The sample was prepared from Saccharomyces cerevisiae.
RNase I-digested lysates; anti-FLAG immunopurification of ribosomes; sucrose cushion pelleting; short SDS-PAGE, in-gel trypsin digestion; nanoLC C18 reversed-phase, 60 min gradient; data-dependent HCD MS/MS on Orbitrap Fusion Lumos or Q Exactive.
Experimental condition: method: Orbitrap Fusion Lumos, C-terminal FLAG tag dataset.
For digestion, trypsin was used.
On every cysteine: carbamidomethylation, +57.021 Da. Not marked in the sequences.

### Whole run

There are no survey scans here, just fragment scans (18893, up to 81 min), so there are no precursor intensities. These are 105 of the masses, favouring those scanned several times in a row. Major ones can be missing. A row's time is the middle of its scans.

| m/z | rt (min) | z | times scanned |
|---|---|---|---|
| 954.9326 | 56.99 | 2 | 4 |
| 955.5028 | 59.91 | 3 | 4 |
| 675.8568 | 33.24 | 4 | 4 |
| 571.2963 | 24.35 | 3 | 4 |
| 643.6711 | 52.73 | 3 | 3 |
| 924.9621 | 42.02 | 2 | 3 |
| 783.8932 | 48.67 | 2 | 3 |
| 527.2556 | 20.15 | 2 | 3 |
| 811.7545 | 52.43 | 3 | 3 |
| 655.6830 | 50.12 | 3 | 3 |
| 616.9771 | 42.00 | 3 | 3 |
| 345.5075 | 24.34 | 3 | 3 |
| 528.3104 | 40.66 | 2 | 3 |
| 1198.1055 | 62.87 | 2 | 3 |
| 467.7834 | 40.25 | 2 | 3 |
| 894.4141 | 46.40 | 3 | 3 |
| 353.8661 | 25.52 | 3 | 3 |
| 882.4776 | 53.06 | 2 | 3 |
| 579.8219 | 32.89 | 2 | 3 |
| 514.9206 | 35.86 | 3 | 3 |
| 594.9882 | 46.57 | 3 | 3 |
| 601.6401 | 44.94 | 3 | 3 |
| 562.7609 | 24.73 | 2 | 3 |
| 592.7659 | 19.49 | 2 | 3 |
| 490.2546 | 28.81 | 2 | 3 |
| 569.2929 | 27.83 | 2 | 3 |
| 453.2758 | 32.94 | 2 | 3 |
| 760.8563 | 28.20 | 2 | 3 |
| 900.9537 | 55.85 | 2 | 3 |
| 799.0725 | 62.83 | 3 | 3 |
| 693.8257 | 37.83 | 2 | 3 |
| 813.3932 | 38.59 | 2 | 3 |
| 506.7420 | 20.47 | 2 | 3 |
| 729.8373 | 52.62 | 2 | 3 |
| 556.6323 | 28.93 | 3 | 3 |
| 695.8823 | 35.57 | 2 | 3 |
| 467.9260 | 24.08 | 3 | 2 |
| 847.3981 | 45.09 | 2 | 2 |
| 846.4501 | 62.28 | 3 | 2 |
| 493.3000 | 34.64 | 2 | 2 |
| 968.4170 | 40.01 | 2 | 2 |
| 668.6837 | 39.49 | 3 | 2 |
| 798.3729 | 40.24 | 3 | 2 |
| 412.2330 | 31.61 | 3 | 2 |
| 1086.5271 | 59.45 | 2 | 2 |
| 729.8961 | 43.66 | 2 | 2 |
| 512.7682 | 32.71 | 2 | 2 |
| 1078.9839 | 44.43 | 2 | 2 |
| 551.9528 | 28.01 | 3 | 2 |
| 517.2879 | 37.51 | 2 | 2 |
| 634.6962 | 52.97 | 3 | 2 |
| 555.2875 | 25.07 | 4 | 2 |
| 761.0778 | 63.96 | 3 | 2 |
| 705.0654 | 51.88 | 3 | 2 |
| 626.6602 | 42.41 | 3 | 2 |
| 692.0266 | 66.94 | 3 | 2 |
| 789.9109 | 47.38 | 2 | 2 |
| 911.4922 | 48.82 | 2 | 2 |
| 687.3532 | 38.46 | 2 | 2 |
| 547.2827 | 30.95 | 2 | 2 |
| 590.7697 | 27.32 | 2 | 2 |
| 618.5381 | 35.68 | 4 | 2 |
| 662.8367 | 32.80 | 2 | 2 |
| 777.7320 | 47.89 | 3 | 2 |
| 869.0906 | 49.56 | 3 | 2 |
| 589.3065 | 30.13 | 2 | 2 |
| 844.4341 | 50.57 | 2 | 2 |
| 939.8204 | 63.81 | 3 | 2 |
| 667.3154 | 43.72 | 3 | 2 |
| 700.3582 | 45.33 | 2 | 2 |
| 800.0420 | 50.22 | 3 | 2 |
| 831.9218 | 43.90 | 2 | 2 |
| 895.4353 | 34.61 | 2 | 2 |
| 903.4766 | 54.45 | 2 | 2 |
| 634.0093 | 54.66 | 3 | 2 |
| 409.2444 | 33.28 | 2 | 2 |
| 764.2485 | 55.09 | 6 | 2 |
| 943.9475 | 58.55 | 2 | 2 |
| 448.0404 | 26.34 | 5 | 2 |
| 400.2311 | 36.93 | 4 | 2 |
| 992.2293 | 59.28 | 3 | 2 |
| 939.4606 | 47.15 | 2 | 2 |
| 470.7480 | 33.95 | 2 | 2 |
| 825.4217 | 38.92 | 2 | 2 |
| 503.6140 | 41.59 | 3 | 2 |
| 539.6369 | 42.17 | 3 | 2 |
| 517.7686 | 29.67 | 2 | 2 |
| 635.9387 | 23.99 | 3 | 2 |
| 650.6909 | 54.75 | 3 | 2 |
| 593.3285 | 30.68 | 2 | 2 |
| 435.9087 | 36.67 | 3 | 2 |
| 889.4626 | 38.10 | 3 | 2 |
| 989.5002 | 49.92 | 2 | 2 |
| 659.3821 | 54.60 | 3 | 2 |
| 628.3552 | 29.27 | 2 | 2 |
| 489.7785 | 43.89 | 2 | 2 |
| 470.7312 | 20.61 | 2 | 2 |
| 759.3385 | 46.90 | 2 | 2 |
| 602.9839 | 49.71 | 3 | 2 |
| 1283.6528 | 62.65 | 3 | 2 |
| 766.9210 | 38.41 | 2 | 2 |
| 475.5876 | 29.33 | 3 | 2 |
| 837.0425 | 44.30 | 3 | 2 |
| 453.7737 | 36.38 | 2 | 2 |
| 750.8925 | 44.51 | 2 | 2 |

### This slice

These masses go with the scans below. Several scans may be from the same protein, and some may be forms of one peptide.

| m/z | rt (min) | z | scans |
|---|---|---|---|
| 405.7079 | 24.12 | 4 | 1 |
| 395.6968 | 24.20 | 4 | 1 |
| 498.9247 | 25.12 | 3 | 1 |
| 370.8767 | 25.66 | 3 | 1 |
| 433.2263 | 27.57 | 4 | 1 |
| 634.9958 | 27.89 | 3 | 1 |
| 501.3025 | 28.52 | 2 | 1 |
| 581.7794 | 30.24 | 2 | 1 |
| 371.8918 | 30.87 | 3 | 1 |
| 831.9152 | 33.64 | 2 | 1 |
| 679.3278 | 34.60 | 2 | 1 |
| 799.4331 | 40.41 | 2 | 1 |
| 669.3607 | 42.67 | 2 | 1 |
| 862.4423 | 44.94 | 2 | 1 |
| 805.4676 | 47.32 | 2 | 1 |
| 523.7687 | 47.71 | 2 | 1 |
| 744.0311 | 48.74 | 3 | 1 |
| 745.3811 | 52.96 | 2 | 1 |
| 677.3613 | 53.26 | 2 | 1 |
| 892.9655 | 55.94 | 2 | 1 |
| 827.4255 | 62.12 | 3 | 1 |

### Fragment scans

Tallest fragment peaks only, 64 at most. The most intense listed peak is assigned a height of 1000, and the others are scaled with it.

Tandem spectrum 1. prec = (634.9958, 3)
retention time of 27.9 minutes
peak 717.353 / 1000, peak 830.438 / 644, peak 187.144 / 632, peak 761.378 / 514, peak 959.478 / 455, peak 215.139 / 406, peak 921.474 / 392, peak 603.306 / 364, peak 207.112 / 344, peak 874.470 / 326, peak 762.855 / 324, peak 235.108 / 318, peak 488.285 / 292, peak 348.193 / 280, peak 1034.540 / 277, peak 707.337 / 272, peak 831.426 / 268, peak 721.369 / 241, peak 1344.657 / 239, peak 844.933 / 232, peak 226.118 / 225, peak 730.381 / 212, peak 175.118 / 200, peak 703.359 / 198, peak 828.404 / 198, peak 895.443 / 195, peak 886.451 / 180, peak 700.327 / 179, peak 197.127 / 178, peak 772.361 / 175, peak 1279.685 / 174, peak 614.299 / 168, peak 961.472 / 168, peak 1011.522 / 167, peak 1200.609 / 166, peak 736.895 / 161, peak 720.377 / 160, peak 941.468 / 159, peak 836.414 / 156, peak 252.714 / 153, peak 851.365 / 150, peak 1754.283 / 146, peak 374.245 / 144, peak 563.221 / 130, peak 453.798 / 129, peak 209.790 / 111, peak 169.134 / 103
Leading candidate: ITTDKGSLQELNDNNLK - secure
What each peak is: 374.245 = y_3+ +NLK, 488.285 = y_4+ +N, 603.306 = y_5+ +D, 717.353 = y_6+ +N, 830.438 = y_7+ +L, 959.478 = y_8+ +E, 1200.609 = y_10+ +LQ, 1344.657 = y_12+ +GS, 736.895 = y_13++ +K, 844.933 = y_15++ +TD, 895.443 = y_16++ +T, 215.139 = b_2+ +IT, 703.359 = b_7+, 700.327 = y_6-NH3+, 941.468 = y_8-H2O+, 836.414 = y_15-NH3++, 886.451 = y_16-H2O++, 197.127 = b_2-H2O+, 187.144 = a_2+

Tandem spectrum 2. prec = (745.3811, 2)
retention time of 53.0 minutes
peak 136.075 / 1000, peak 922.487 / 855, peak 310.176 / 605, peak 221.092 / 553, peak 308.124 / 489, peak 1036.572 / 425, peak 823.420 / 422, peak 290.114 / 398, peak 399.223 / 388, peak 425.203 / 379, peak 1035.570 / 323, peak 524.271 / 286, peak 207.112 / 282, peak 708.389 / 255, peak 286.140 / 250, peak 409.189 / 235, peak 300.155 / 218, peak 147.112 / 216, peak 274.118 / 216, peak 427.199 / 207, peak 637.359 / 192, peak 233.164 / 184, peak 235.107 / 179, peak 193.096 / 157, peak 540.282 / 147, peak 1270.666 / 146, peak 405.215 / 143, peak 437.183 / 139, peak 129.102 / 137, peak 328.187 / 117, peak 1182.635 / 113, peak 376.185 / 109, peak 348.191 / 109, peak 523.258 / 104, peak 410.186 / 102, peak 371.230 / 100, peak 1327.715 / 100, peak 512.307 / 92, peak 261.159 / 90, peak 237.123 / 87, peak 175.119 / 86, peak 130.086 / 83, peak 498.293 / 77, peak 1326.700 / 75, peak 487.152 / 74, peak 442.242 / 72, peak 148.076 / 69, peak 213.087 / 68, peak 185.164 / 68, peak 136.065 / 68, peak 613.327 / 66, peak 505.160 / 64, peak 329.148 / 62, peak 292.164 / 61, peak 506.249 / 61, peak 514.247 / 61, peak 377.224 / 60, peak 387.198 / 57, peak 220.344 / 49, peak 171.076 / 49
Leading candidate: YGSFIVDALVDYK - secure
What each peak is: 147.112 = y_1+ +K, 310.176 = y_2+ +Y, 425.203 = y_3+ +D, 524.271 = y_4+ +V, 637.359 = y_5+ +L, 708.389 = y_6+ +A, 823.420 = y_7+ +D, 922.487 = y_8+ +V, 1035.570 = y_9+ +I, 1182.635 = y_10+ +F, 1326.700 = y_12+ +GS, 221.092 = b_2+ +YG, 308.124 = b_3+ +S, 129.102 = y_1-H2O+, 130.086 = y_1-NH3+, 292.164 = y_2-H2O+, 290.114 = b_3-H2O+, 437.183 = b_4-H2O+, 193.096 = a_2+, 207.112 = SF-CO internal, 233.164 = FI-CO internal, 235.107 = SF internal, 261.159 = FI internal, 286.140 = VDA internal, 300.155 = DAL internal, 328.187 = IVD internal, 348.191 = SFI internal, 399.223 = IVDA internal, 405.215 = GSFI internal, 136.075 = Y immonium, 1327.715 = y_12+ isotope

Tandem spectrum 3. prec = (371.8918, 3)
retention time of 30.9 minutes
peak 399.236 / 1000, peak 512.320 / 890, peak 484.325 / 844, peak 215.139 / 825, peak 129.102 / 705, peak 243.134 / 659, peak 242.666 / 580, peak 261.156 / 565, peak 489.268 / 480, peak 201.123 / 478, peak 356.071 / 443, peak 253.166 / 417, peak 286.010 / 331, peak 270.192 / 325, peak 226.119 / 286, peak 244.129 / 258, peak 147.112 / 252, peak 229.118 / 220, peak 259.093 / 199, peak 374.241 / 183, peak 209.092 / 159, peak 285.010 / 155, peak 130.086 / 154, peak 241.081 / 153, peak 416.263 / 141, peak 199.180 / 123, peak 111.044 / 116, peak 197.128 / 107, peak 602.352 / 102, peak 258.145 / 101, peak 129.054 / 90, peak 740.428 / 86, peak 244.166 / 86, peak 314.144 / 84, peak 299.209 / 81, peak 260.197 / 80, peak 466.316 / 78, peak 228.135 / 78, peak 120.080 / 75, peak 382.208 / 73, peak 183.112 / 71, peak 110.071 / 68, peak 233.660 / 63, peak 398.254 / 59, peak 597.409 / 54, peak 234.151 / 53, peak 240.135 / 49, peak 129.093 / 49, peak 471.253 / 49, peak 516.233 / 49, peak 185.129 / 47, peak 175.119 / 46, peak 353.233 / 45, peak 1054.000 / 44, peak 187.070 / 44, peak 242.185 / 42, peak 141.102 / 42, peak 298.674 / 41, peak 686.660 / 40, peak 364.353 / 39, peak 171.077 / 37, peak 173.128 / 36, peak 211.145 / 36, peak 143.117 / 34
Leading candidate: LREILDLNK - secure
What each peak is: 147.112 = y_1+ +K, 261.156 = y_2+ +N, 374.241 = y_3+ +L, 489.268 = y_4+ +D, 602.352 = y_5+ +L, 270.192 = b_2+ +LR, 399.236 = b_3+ +E, 512.320 = b_4+ +I, 740.428 = b_6+ +LD, 129.102 = y_1-H2O+, 130.086 = y_1-NH3+, 244.129 = y_2-NH3+, 471.253 = y_4-H2O+, 253.166 = b_2-NH3+, 382.208 = b_3-NH3+, 484.325 = a_4+

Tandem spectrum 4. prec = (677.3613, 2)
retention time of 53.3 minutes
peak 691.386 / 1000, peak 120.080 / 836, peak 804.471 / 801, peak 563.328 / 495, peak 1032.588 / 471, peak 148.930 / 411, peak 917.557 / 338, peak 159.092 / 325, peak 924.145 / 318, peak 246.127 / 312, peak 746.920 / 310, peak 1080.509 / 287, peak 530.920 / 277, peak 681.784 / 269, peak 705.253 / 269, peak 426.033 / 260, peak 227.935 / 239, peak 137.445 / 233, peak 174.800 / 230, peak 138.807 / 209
Leading candidate: SSFDLIQFIQR - secure
What each peak is: 563.328 = y_4+, 691.386 = y_5+ +Q, 804.471 = y_6+ +I, 917.557 = y_7+ +L, 1032.588 = y_8+ +D, 120.080 = F immonium

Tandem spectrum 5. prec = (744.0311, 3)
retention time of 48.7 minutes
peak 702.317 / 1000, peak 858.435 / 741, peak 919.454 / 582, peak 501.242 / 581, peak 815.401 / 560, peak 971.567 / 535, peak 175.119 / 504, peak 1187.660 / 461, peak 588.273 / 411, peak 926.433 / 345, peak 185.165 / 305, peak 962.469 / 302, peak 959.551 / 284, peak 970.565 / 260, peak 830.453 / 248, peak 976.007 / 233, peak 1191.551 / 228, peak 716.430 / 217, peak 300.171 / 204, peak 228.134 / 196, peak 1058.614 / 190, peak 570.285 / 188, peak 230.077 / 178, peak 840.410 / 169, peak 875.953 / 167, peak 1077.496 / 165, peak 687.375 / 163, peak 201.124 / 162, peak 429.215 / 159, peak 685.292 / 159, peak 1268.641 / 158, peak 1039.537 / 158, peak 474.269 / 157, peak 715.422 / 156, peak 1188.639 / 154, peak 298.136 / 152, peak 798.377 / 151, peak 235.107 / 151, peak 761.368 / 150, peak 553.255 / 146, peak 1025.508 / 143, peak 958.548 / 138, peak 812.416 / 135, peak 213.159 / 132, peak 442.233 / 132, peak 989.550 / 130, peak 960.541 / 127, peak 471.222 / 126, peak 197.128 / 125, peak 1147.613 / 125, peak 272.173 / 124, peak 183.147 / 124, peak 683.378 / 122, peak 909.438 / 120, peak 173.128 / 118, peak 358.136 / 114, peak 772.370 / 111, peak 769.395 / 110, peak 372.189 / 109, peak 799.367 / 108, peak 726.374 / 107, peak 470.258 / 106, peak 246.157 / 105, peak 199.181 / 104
Leading candidate: VLNDQLENLNDFLNSPNDR - secure
What each peak is: 175.119 = y_1+ +R, 501.242 = y_4+ +PND, 588.273 = y_5+ +S, 702.317 = y_6+ +N, 815.401 = y_7+ +L, 962.469 = y_8+ +F, 1077.496 = y_9+ +D, 1191.551 = y_10+ +N, 213.159 = b_2+ +VL, 442.233 = b_4+ +ND, 570.285 = b_5+ +Q, 683.378 = b_6+ +L, 812.416 = b_7+ +E, 1039.537 = b_9+ +NL, 685.292 = y_6-NH3+, 798.377 = y_7-NH3+, 553.255 = b_5-NH3+, 909.438 = b_8-NH3+, 185.165 = a_2+, 358.136 = NDQ internal, 470.258 = LENL internal, 471.222 = LNDQ internal

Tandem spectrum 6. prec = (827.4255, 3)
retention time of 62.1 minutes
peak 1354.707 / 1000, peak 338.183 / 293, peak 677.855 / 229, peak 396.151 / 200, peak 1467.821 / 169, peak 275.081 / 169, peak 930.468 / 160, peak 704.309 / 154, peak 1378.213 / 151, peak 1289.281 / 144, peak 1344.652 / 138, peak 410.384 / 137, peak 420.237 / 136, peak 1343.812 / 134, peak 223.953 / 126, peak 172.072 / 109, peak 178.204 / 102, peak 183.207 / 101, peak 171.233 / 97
Leading candidate: NCPDNSIVLLPIVDLLNHDYR - probable
What each peak is: 338.183 = y_2+ +YR, 704.309 = y_5+ +NHD, 930.468 = y_7+ +LL, 1354.707 = y_11+, 677.855 = y_11++, 1467.821 = y_12+ +L, 275.081 = b_2+ +NC

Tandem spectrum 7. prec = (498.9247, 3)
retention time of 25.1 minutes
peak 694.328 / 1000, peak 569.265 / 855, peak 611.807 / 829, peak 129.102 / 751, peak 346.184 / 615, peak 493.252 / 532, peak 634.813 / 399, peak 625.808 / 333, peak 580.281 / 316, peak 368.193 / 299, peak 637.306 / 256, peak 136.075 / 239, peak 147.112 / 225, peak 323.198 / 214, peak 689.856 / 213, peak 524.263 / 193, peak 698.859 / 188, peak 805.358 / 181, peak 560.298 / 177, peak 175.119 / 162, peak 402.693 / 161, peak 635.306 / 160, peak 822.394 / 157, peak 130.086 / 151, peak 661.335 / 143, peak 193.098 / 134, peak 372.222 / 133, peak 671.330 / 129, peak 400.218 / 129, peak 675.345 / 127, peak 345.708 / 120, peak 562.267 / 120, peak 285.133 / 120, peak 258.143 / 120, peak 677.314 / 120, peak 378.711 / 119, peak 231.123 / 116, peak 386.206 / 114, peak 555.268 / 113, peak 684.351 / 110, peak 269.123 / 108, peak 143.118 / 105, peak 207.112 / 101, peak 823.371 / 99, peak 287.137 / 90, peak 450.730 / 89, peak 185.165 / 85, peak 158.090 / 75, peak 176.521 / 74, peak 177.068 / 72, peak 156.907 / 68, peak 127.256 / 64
Leading candidate: FKHFIQGGSFGNR - secure
What each peak is: 175.119 = y_1+ +R, 346.184 = y_3+ +GN, 493.252 = y_4+ +F, 580.281 = y_5+ +S, 637.306 = y_6+ +G, 694.328 = y_7+ +G, 560.298 = b_4+, 158.090 = y_1-NH3+, 805.358 = y_8-NH3+, 402.693 = y_8-H2O++

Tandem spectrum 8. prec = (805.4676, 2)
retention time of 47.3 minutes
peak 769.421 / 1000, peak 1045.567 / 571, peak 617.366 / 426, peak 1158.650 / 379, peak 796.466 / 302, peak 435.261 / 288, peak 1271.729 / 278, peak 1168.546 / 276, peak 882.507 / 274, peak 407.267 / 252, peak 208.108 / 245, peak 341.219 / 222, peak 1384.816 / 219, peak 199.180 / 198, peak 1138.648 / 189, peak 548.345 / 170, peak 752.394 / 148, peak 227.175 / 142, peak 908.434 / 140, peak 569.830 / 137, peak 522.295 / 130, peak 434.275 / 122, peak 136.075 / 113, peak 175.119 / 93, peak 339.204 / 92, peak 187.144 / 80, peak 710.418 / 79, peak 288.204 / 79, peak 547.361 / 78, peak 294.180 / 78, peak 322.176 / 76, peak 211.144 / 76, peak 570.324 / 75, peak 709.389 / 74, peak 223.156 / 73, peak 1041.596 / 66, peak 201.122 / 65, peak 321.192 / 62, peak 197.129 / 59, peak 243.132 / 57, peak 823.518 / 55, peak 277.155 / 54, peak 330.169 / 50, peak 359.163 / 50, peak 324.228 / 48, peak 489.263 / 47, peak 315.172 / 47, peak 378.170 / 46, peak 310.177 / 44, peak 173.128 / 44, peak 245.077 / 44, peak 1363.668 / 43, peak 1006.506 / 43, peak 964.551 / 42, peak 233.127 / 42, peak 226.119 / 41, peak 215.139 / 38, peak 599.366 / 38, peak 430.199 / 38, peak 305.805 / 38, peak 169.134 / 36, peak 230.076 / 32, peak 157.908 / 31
Leading candidate: QPIIIYIPPTGELR - secure
What each peak is: 175.119 = y_1+ +R, 288.204 = y_2+ +L, 769.421 = y_7+, 882.507 = y_8+ +I, 1045.567 = y_9+ +Y, 1158.650 = y_10+ +I, 1271.729 = y_11+ +I, 1384.816 = y_12+ +I, 226.119 = b_2+ +QP, 339.204 = b_3+ +I, 752.394 = y_7-NH3+, 208.108 = b_2-H2O+, 321.192 = b_3-H2O+, 322.176 = b_3-NH3+, 434.275 = b_4-H2O+, 435.261 = b_4-NH3+, 547.361 = b_5-H2O+, 548.345 = b_5-NH3+, 710.418 = b_6-H2O+, 796.466 = parent-H2O++, 199.180 = II-CO internal, 211.144 = PI internal, 215.139 = EL-CO internal, 227.175 = II internal, 243.132 = EL internal, 277.155 = IY internal, 324.228 = PII internal, 136.075 = Y immonium

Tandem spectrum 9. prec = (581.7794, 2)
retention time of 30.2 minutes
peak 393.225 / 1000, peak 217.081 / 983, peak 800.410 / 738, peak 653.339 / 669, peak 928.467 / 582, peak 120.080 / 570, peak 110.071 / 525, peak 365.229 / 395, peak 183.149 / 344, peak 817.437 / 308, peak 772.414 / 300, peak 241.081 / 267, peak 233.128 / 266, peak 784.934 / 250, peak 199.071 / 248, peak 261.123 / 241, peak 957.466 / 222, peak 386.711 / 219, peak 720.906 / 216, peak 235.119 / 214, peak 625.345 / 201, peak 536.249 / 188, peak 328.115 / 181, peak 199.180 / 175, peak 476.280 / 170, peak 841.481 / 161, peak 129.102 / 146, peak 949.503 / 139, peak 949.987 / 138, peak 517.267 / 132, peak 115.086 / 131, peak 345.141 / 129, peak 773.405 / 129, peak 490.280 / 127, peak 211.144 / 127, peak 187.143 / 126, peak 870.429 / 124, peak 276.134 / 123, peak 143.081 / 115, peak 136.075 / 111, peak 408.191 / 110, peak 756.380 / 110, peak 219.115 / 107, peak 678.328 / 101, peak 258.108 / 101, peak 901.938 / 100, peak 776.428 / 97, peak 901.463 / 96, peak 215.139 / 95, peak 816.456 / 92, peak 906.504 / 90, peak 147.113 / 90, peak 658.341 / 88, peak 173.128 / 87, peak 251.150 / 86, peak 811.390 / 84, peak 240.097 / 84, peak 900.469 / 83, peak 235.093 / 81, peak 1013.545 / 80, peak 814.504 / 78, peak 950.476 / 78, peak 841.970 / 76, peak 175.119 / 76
Leading candidate: AAIHPYFQES - secure
What each peak is: 235.093 = y_2+ +ES, 143.081 = b_2+ +AA, 393.225 = b_4+ +IH, 490.280 = b_5+ +P, 653.339 = b_6+ +Y, 800.410 = b_7+ +F, 928.467 = b_8+ +Q, 217.081 = y_2-H2O+, 345.141 = y_3-H2O+, 115.086 = a_2+, 365.229 = a_4+, 625.345 = a_6+, 772.414 = a_7+, 900.469 = a_8+, 233.128 = PY-CO internal, 235.119 = HP internal, 240.097 = QE-H2O internal, 251.150 = IH internal, 258.108 = QE internal, 261.123 = PY internal, 276.134 = FQ internal, 408.191 = PYF internal, 536.249 = PYFQ internal, 110.071 = H immonium, 120.080 = F immonium, 136.075 = Y immonium

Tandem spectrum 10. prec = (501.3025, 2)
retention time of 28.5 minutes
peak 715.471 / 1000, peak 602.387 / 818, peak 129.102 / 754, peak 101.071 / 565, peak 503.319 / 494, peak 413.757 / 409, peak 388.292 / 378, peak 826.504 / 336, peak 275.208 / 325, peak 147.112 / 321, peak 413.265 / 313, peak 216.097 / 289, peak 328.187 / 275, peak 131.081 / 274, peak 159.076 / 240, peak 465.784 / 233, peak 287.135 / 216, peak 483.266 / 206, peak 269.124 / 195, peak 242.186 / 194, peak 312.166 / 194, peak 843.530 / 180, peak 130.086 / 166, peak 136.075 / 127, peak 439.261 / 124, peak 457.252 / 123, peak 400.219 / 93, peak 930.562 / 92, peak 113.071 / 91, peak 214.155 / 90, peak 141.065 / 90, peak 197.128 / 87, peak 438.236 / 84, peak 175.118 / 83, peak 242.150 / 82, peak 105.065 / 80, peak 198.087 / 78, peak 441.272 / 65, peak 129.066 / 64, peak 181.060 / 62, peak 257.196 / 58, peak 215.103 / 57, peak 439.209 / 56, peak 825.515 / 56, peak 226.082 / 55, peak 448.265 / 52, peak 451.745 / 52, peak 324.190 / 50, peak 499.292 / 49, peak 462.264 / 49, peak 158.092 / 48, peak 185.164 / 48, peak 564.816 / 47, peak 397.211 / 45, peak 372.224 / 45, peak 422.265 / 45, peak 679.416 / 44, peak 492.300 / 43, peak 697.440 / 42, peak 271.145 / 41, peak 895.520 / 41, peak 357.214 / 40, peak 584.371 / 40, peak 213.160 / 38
Leading candidate: KIQEDLKK - probable
What each peak is: 147.112 = y_1+ +K, 275.208 = y_2+ +K, 388.292 = y_3+ +L, 503.319 = y_4+ +D, 242.186 = b_2+ +KI, 499.292 = b_4+ +QE, 129.102 = y_1-H2O+, 130.086 = y_1-NH3+, 257.196 = y_2-H2O+, 492.300 = parent-H2O++, 101.071 = Q immonium

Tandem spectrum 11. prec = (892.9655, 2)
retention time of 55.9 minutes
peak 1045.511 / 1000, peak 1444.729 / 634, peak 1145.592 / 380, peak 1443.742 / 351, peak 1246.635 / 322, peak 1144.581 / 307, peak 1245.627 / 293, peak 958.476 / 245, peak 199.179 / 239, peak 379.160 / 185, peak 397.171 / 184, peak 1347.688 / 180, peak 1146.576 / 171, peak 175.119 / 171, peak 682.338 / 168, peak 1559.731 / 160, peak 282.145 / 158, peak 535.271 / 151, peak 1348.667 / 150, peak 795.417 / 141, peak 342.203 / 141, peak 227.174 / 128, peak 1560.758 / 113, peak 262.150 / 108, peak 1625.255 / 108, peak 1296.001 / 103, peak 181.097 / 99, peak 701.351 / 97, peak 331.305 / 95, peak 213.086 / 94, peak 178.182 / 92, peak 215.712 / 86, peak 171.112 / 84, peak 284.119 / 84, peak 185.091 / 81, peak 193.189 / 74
Leading candidate: LLDPTTVSYIFCISR - secure
What each peak is: 175.119 = y_1+ +R, 262.150 = y_2+ +S, 535.271 = y_4+ +CI, 682.338 = y_5+ +F, 795.417 = y_6+ +I, 958.476 = y_7+ +Y, 1045.511 = y_8+ +S, 1144.581 = y_9+ +V, 1245.627 = y_10+ +T, 1443.742 = y_12+ +PT, 227.174 = b_2+ +LL, 342.203 = b_3+ +D, 199.179 = a_2+, 185.091 = DP-CO internal, 213.086 = DP internal, 1145.592 = y_9+ isotope, 1246.635 = y_10+ isotope

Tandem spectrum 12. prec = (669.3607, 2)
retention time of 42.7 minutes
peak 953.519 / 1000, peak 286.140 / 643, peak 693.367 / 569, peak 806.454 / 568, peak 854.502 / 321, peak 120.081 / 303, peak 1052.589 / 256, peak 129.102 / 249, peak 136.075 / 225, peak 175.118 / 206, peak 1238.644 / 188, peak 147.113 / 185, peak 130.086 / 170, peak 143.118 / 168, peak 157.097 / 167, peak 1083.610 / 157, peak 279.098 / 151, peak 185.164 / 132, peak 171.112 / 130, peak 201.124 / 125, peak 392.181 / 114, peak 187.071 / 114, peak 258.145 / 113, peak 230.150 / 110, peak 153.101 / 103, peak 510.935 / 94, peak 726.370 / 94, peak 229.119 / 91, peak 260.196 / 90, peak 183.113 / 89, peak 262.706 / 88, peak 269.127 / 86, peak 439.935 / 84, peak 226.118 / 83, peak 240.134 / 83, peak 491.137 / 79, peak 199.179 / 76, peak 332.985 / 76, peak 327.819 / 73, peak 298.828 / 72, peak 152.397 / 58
Leading candidate: VGEVFINYIQR - probable
What each peak is: 175.118 = y_1+ +R, 693.367 = y_5+, 806.454 = y_6+ +I, 953.519 = y_7+ +F, 1052.589 = y_8+ +V, 1238.644 = y_10+ +GE, 157.097 = b_2+ +VG, 286.140 = b_3+ +E, 129.102 = a_2+, 258.145 = a_3+, 187.071 = GE internal, 201.124 = EV-CO internal, 229.119 = EV internal, 120.081 = F immonium, 136.075 = Y immonium

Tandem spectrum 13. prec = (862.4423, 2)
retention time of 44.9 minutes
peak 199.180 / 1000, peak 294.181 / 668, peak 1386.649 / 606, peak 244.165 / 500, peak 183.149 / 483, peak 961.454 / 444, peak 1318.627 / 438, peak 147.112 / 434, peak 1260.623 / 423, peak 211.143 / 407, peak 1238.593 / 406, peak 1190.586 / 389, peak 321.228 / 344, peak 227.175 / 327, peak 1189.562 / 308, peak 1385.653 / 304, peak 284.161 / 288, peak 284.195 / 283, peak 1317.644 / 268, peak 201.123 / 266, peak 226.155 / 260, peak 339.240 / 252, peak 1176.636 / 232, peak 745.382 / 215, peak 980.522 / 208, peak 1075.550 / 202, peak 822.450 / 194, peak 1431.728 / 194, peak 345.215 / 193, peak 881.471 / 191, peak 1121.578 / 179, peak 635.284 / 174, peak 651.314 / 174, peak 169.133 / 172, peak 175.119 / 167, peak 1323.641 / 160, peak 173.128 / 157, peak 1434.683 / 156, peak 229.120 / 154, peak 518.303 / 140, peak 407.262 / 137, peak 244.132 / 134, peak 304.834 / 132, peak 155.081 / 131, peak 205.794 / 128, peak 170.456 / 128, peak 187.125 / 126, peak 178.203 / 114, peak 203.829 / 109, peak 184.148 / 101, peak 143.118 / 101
Leading candidate: KPIFSGDSEIDQIFK - probable
What each peak is: 147.112 = y_1+ +K, 294.181 = y_2+ +F, 407.262 = y_3+ +I, 1238.593 = y_11+, 1385.653 = y_12+ +F, 226.155 = b_2+ +KP, 339.240 = b_3+ +I, 745.382 = b_7+, 961.454 = b_9+ +SE, 1189.562 = b_11+ +ID, 1317.644 = b_12+ +Q, 518.303 = y_4-NH3+, 321.228 = b_3-H2O+

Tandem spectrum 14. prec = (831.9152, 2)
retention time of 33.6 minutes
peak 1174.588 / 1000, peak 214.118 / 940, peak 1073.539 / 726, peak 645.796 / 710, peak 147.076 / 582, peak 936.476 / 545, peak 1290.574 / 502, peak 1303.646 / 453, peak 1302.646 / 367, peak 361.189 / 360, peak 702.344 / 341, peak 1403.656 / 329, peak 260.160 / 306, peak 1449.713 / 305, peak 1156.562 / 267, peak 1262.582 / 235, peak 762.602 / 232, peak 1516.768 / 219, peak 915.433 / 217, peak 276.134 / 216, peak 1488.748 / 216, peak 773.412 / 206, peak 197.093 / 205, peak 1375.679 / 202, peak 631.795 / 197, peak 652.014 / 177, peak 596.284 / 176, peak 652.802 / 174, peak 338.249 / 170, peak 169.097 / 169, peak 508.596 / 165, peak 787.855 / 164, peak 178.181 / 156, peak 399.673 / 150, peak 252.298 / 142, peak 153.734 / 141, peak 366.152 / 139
Leading candidate: VNFQTHYRDELLQ - secure
What each peak is: 147.076 = y_1+ +Q, 260.160 = y_2+ +L, 773.412 = y_6+, 936.476 = y_7+ +Y, 1073.539 = y_8+ +H, 1174.588 = y_9+ +T, 1302.646 = y_10+ +Q, 1449.713 = y_11+ +F, 214.118 = b_2+ +VN, 361.189 = b_3+ +F, 1290.574 = b_10+, 645.796 = b_10++, 1403.656 = b_11+ +L, 702.344 = b_11++, 1516.768 = b_12+ +L, 1156.562 = y_9-H2O+, 197.093 = b_2-NH3+, 1262.582 = a_10+, 1375.679 = a_11+, 276.134 = FQ internal, 1303.646 = y_10+ isotope

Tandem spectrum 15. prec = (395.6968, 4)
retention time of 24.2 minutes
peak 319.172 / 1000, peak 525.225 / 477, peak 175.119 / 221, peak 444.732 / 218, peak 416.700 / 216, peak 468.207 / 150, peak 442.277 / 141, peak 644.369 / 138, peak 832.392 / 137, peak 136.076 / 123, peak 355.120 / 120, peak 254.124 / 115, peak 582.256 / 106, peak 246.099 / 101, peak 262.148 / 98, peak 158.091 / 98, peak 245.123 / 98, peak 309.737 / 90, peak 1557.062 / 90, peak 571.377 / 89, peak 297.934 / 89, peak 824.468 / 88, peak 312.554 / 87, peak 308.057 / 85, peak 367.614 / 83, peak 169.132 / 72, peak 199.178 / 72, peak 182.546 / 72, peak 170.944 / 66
Leading candidate: GCHLLTHDDVIGSR - probable
What each peak is: 175.119 = y_1+ +R, 262.148 = y_2+ +S, 319.172 = y_3+ +G, 355.120 = b_3+ +GCH, 468.207 = b_4+ +L, 525.225 = b_9++, 158.091 = y_1-NH3+, 245.123 = y_2-NH3+

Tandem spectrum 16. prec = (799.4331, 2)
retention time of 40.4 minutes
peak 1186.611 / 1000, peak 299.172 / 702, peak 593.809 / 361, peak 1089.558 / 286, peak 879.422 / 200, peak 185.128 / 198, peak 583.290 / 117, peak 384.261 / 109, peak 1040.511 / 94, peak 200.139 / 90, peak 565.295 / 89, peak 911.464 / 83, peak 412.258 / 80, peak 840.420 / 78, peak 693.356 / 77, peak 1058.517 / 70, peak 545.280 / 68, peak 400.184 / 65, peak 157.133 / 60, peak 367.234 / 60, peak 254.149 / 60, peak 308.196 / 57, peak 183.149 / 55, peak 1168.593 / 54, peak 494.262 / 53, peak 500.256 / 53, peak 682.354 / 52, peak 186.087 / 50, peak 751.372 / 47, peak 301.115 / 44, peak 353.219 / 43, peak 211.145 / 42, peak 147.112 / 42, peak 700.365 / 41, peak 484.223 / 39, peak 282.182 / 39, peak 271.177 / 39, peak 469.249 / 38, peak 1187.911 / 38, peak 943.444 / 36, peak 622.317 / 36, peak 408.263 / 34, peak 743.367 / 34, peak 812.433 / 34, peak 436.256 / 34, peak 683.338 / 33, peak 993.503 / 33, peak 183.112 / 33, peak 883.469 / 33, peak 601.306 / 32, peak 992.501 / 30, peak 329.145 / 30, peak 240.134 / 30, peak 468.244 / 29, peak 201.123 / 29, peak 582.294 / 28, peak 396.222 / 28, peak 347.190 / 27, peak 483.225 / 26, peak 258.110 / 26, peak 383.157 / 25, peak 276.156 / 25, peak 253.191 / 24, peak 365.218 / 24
Leading candidate: IANLPPIGAEQFAEK - secure
What each peak is: 147.112 = y_1+ +K, 276.156 = y_2+ +E, 347.190 = y_3+ +A, 494.262 = y_4+ +F, 622.317 = y_5+ +Q, 751.372 = y_6+ +E, 879.422 = y_8+ +GA, 992.501 = y_9+ +I, 1089.558 = y_10+ +P, 545.280 = y_10++, 1186.611 = y_11+ +P, 593.809 = y_11++, 185.128 = b_2+ +IA, 299.172 = b_3+ +N, 412.258 = b_4+ +L, 1168.593 = y_11-H2O+, 157.133 = a_2+, 271.177 = a_3+, 384.261 = a_4+, 183.149 = LP-CO internal, 186.087 = AN internal, 211.145 = LP internal, 258.110 = EQ internal, 308.196 = LPP internal, 329.145 = AEQ internal, 365.218 = PPIG internal, 396.222 = ANLP internal, 436.256 = PPIGA internal, 468.244 = PIGAE internal, 565.295 = PPIGAE internal, 993.503 = y_9+ isotope

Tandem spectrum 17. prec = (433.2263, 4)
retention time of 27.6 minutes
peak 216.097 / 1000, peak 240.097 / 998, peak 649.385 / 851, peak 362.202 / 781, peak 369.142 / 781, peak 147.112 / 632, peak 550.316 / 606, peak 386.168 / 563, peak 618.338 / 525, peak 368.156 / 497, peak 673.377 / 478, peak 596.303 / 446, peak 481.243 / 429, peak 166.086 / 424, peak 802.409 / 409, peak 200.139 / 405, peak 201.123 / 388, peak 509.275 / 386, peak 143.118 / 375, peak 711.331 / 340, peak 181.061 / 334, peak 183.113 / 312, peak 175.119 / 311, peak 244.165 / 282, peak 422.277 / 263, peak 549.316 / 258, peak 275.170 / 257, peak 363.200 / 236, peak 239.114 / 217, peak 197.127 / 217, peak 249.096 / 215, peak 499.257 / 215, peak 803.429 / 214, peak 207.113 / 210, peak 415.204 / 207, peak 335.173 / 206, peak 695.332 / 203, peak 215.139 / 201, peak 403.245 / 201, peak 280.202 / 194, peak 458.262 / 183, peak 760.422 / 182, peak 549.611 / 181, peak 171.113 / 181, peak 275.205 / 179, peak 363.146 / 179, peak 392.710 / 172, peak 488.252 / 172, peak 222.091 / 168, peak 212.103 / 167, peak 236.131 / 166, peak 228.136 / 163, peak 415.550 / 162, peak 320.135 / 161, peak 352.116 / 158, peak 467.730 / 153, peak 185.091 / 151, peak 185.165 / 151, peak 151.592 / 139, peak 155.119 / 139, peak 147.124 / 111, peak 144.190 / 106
Leading candidate: QQEITTNLENHFKK - secure
What each peak is: 147.112 = y_1+ +K, 275.205 = y_2+ +K, 422.277 = y_3+ +F, 673.377 = y_5+ +NH, 802.409 = y_6+ +E, 458.262 = y_7++ +L, 386.168 = b_3+ +QQE, 499.257 = b_4+ +I, 392.710 = y_6-H2O++, 239.114 = b_2-H2O+, 240.097 = b_2-NH3+, 368.156 = b_3-H2O+, 369.142 = b_3-NH3+, 481.243 = b_4-H2O+

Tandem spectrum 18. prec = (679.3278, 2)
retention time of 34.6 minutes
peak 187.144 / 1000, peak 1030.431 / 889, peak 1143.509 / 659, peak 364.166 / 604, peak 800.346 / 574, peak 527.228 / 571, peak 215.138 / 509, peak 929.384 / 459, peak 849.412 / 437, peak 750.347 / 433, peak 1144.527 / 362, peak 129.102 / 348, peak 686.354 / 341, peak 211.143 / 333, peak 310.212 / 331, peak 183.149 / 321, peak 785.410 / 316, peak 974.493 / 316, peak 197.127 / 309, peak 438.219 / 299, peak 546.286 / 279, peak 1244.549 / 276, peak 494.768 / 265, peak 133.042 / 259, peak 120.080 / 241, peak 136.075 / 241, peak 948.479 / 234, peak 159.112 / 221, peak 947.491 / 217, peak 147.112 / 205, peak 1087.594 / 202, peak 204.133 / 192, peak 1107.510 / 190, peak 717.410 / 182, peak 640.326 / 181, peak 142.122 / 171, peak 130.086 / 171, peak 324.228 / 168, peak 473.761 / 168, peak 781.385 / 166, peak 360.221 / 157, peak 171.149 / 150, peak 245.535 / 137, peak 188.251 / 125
Leading candidate: ITITECIYCGK - secure
What each peak is: 147.112 = y_1+ +K, 204.133 = y_2+ +G, 364.166 = y_3+ +C, 527.228 = y_4+ +Y, 800.346 = y_6+ +CI, 929.384 = y_7+ +E, 1030.431 = y_8+ +T, 1143.509 = y_9+ +I, 215.138 = b_2+ +IT, 129.102 = y_1-H2O+, 130.086 = y_1-NH3+, 197.127 = b_2-H2O+, 310.212 = b_3-H2O+, 187.144 = a_2+, 133.042 = C(cam) immonium, 136.075 = Y immonium

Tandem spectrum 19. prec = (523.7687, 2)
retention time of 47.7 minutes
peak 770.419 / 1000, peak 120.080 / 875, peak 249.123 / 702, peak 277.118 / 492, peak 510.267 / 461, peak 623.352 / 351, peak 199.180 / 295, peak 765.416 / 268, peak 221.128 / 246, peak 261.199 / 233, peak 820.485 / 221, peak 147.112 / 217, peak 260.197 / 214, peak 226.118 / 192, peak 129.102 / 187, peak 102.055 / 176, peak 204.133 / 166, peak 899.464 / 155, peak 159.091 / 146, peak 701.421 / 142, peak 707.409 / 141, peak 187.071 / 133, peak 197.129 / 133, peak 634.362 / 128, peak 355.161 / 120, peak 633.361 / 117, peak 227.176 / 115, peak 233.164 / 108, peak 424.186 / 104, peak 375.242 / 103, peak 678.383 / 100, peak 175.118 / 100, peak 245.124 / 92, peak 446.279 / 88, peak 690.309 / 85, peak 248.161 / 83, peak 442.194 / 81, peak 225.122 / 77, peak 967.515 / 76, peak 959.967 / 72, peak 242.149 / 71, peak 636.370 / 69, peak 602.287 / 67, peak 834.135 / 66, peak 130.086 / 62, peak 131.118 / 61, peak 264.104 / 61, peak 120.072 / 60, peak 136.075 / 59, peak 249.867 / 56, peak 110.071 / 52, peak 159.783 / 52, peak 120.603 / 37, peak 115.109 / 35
Leading candidate: FEFLTFSR - secure
What each peak is: 175.118 = y_1+ +R, 510.267 = y_4+ +TFS, 623.352 = y_5+ +L, 770.419 = y_6+ +F, 899.464 = y_7+ +E, 277.118 = b_2+ +FE, 424.186 = b_3+ +F, 245.124 = y_2-NH3+, 249.123 = a_2+, 102.055 = E immonium, 120.080 = F immonium

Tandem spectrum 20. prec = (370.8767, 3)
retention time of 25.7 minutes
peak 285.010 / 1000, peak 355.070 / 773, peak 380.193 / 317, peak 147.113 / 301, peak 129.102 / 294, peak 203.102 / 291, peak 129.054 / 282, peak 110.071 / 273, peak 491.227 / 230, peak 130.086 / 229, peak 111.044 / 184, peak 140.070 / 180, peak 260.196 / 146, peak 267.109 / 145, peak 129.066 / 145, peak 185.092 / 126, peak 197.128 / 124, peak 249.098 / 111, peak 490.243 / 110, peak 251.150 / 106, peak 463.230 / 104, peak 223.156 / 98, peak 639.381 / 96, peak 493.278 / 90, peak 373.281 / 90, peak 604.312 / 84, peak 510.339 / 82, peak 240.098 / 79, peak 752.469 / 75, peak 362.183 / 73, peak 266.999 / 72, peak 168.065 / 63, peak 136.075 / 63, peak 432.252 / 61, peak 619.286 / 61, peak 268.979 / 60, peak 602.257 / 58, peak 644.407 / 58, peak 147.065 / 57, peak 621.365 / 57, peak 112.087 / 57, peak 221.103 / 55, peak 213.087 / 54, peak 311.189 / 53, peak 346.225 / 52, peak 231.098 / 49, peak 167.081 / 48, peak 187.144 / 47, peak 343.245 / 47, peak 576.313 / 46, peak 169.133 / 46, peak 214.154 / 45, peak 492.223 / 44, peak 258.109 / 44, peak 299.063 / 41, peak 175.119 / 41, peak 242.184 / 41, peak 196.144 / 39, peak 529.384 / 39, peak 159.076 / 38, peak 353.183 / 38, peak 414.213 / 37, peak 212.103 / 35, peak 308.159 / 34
Leading candidate: TEQIEHILK - secure
What each peak is: 147.113 = y_1+ +K, 260.196 = y_2+ +L, 373.281 = y_3+ +I, 187.144 = y_3++, 510.339 = y_4+ +H, 639.381 = y_5+ +E, 752.469 = y_6+ +I, 231.098 = b_2+ +TE, 129.102 = y_1-H2O+, 130.086 = y_1-NH3+, 242.184 = y_2-H2O+, 621.365 = y_5-H2O+, 311.189 = y_5-H2O++, 432.252 = y_7-NH3++, 213.087 = b_2-H2O+, 203.102 = a_2+, 362.183 = IEH-H2O internal, 380.193 = IEH internal, 493.278 = IEHI internal, 110.071 = H immonium

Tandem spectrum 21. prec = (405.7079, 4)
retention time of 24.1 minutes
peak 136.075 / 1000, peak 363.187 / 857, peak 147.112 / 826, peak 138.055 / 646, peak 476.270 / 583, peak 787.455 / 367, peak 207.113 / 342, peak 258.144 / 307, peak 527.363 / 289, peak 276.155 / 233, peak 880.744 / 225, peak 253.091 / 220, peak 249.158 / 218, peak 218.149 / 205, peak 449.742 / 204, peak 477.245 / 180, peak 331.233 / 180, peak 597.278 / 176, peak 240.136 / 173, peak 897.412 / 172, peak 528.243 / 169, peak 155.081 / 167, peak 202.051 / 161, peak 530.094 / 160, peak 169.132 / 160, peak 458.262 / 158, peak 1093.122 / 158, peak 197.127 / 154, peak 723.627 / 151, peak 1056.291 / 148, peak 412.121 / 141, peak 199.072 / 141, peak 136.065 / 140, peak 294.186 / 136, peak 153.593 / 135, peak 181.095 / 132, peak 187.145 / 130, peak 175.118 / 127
Leading candidate: AM[Oxidation]SFDHKPTLLSEK - probable
What each peak is: 147.112 = y_1+ +K, 276.155 = y_2+ +E, 363.187 = y_3+ +S, 476.270 = y_4+ +L, 787.455 = y_7+ +PTL, 258.144 = y_2-H2O+, 458.262 = y_4-H2O+, 155.081 = b_2-CH4SO+

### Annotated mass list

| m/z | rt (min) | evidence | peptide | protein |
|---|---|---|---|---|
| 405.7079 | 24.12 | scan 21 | AM[Oxidation]SFDHKPTLLSEK | PTC3 |
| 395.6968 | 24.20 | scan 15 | GCHLLTHDDVIGSR | TPA1 |
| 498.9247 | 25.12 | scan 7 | FKHFIQGGSFGNR | RPL7A (or a close relative) |
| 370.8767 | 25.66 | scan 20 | TEQIEHILK | ACC1 |
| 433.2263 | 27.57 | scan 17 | QQEITTNLENHFKK | SCL1 |
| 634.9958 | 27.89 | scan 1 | ITTDKGSLQELNDNNLK | SEC8 |
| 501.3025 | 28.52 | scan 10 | KIQEDLKK | ULP1 |
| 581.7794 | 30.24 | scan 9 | AAIHPYFQES | CDC28 |
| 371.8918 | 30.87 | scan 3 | LREILDLNK | ACC1 |
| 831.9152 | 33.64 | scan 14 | VNFQTHYRDELLQ | REH1 |
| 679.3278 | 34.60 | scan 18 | ITITECIYCGK | REH1 |
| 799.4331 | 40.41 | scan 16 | IANLPPIGAEQFAEK | REH1 |
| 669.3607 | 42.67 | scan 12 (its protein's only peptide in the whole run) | VGEVFINYIQR | RTP1 (rests on one peptide) |
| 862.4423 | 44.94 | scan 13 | KPIFSGDSEIDQIFK | CDC28 |
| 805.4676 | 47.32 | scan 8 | QPIIIYIPPTGELR | ACC1 |
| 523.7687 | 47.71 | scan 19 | FEFLTFSR | TOM1 |
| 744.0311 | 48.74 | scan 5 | VLNDQLENLNDFLNSPNDR | TOM1 |
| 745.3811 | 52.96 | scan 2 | YGSFIVDALVDYK | ACC1 (or a close relative) |
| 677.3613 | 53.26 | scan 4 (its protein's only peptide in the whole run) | SSFDLIQFIQR | DNF3 (rests on one peptide) |
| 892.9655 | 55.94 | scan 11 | LLDPTTVSYIFCISR | SCL1 |
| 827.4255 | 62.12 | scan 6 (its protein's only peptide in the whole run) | NCPDNSIVLLPIVDLLNHDYR | RKM1 (rests on one peptide) |

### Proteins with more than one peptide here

- Scans 2, 3, 8 and 20: 4 peptides of Acetyl-CoA carboxylase (ACC1, Q00955). These scans cover residues 1041-1049, 1242-1250 and 1970-1996 of its 2233 residues. 1 of the peptides could also come from a close relative.
- Scans 5 and 19: 2 peptides of E3 ubiquitin-protein ligase TOM1 (TOM1, Q03280). These scans cover residues 806-824 and 1676-1683 of its 3268 residues.
- Scans 9 and 13: 2 peptides of Cyclin-dependent kinase 1 (CDC28, P00546). These scans cover residues 209-223 and 289-298 of its 298 residues.
- Scans 11 and 17: 2 peptides of Proteasome subunit alpha type-1 (SCL1, P21243). These scans cover residues 63-77 and 175-188 of its 252 residues.
- Scans 14, 16 and 18: 3 peptides of Cytoplasmic 60S subunit biogenesis factor REH1 (REH1, Q06709). These scans cover residues 38-52, 183-193 and 420-432 of its 432 residues.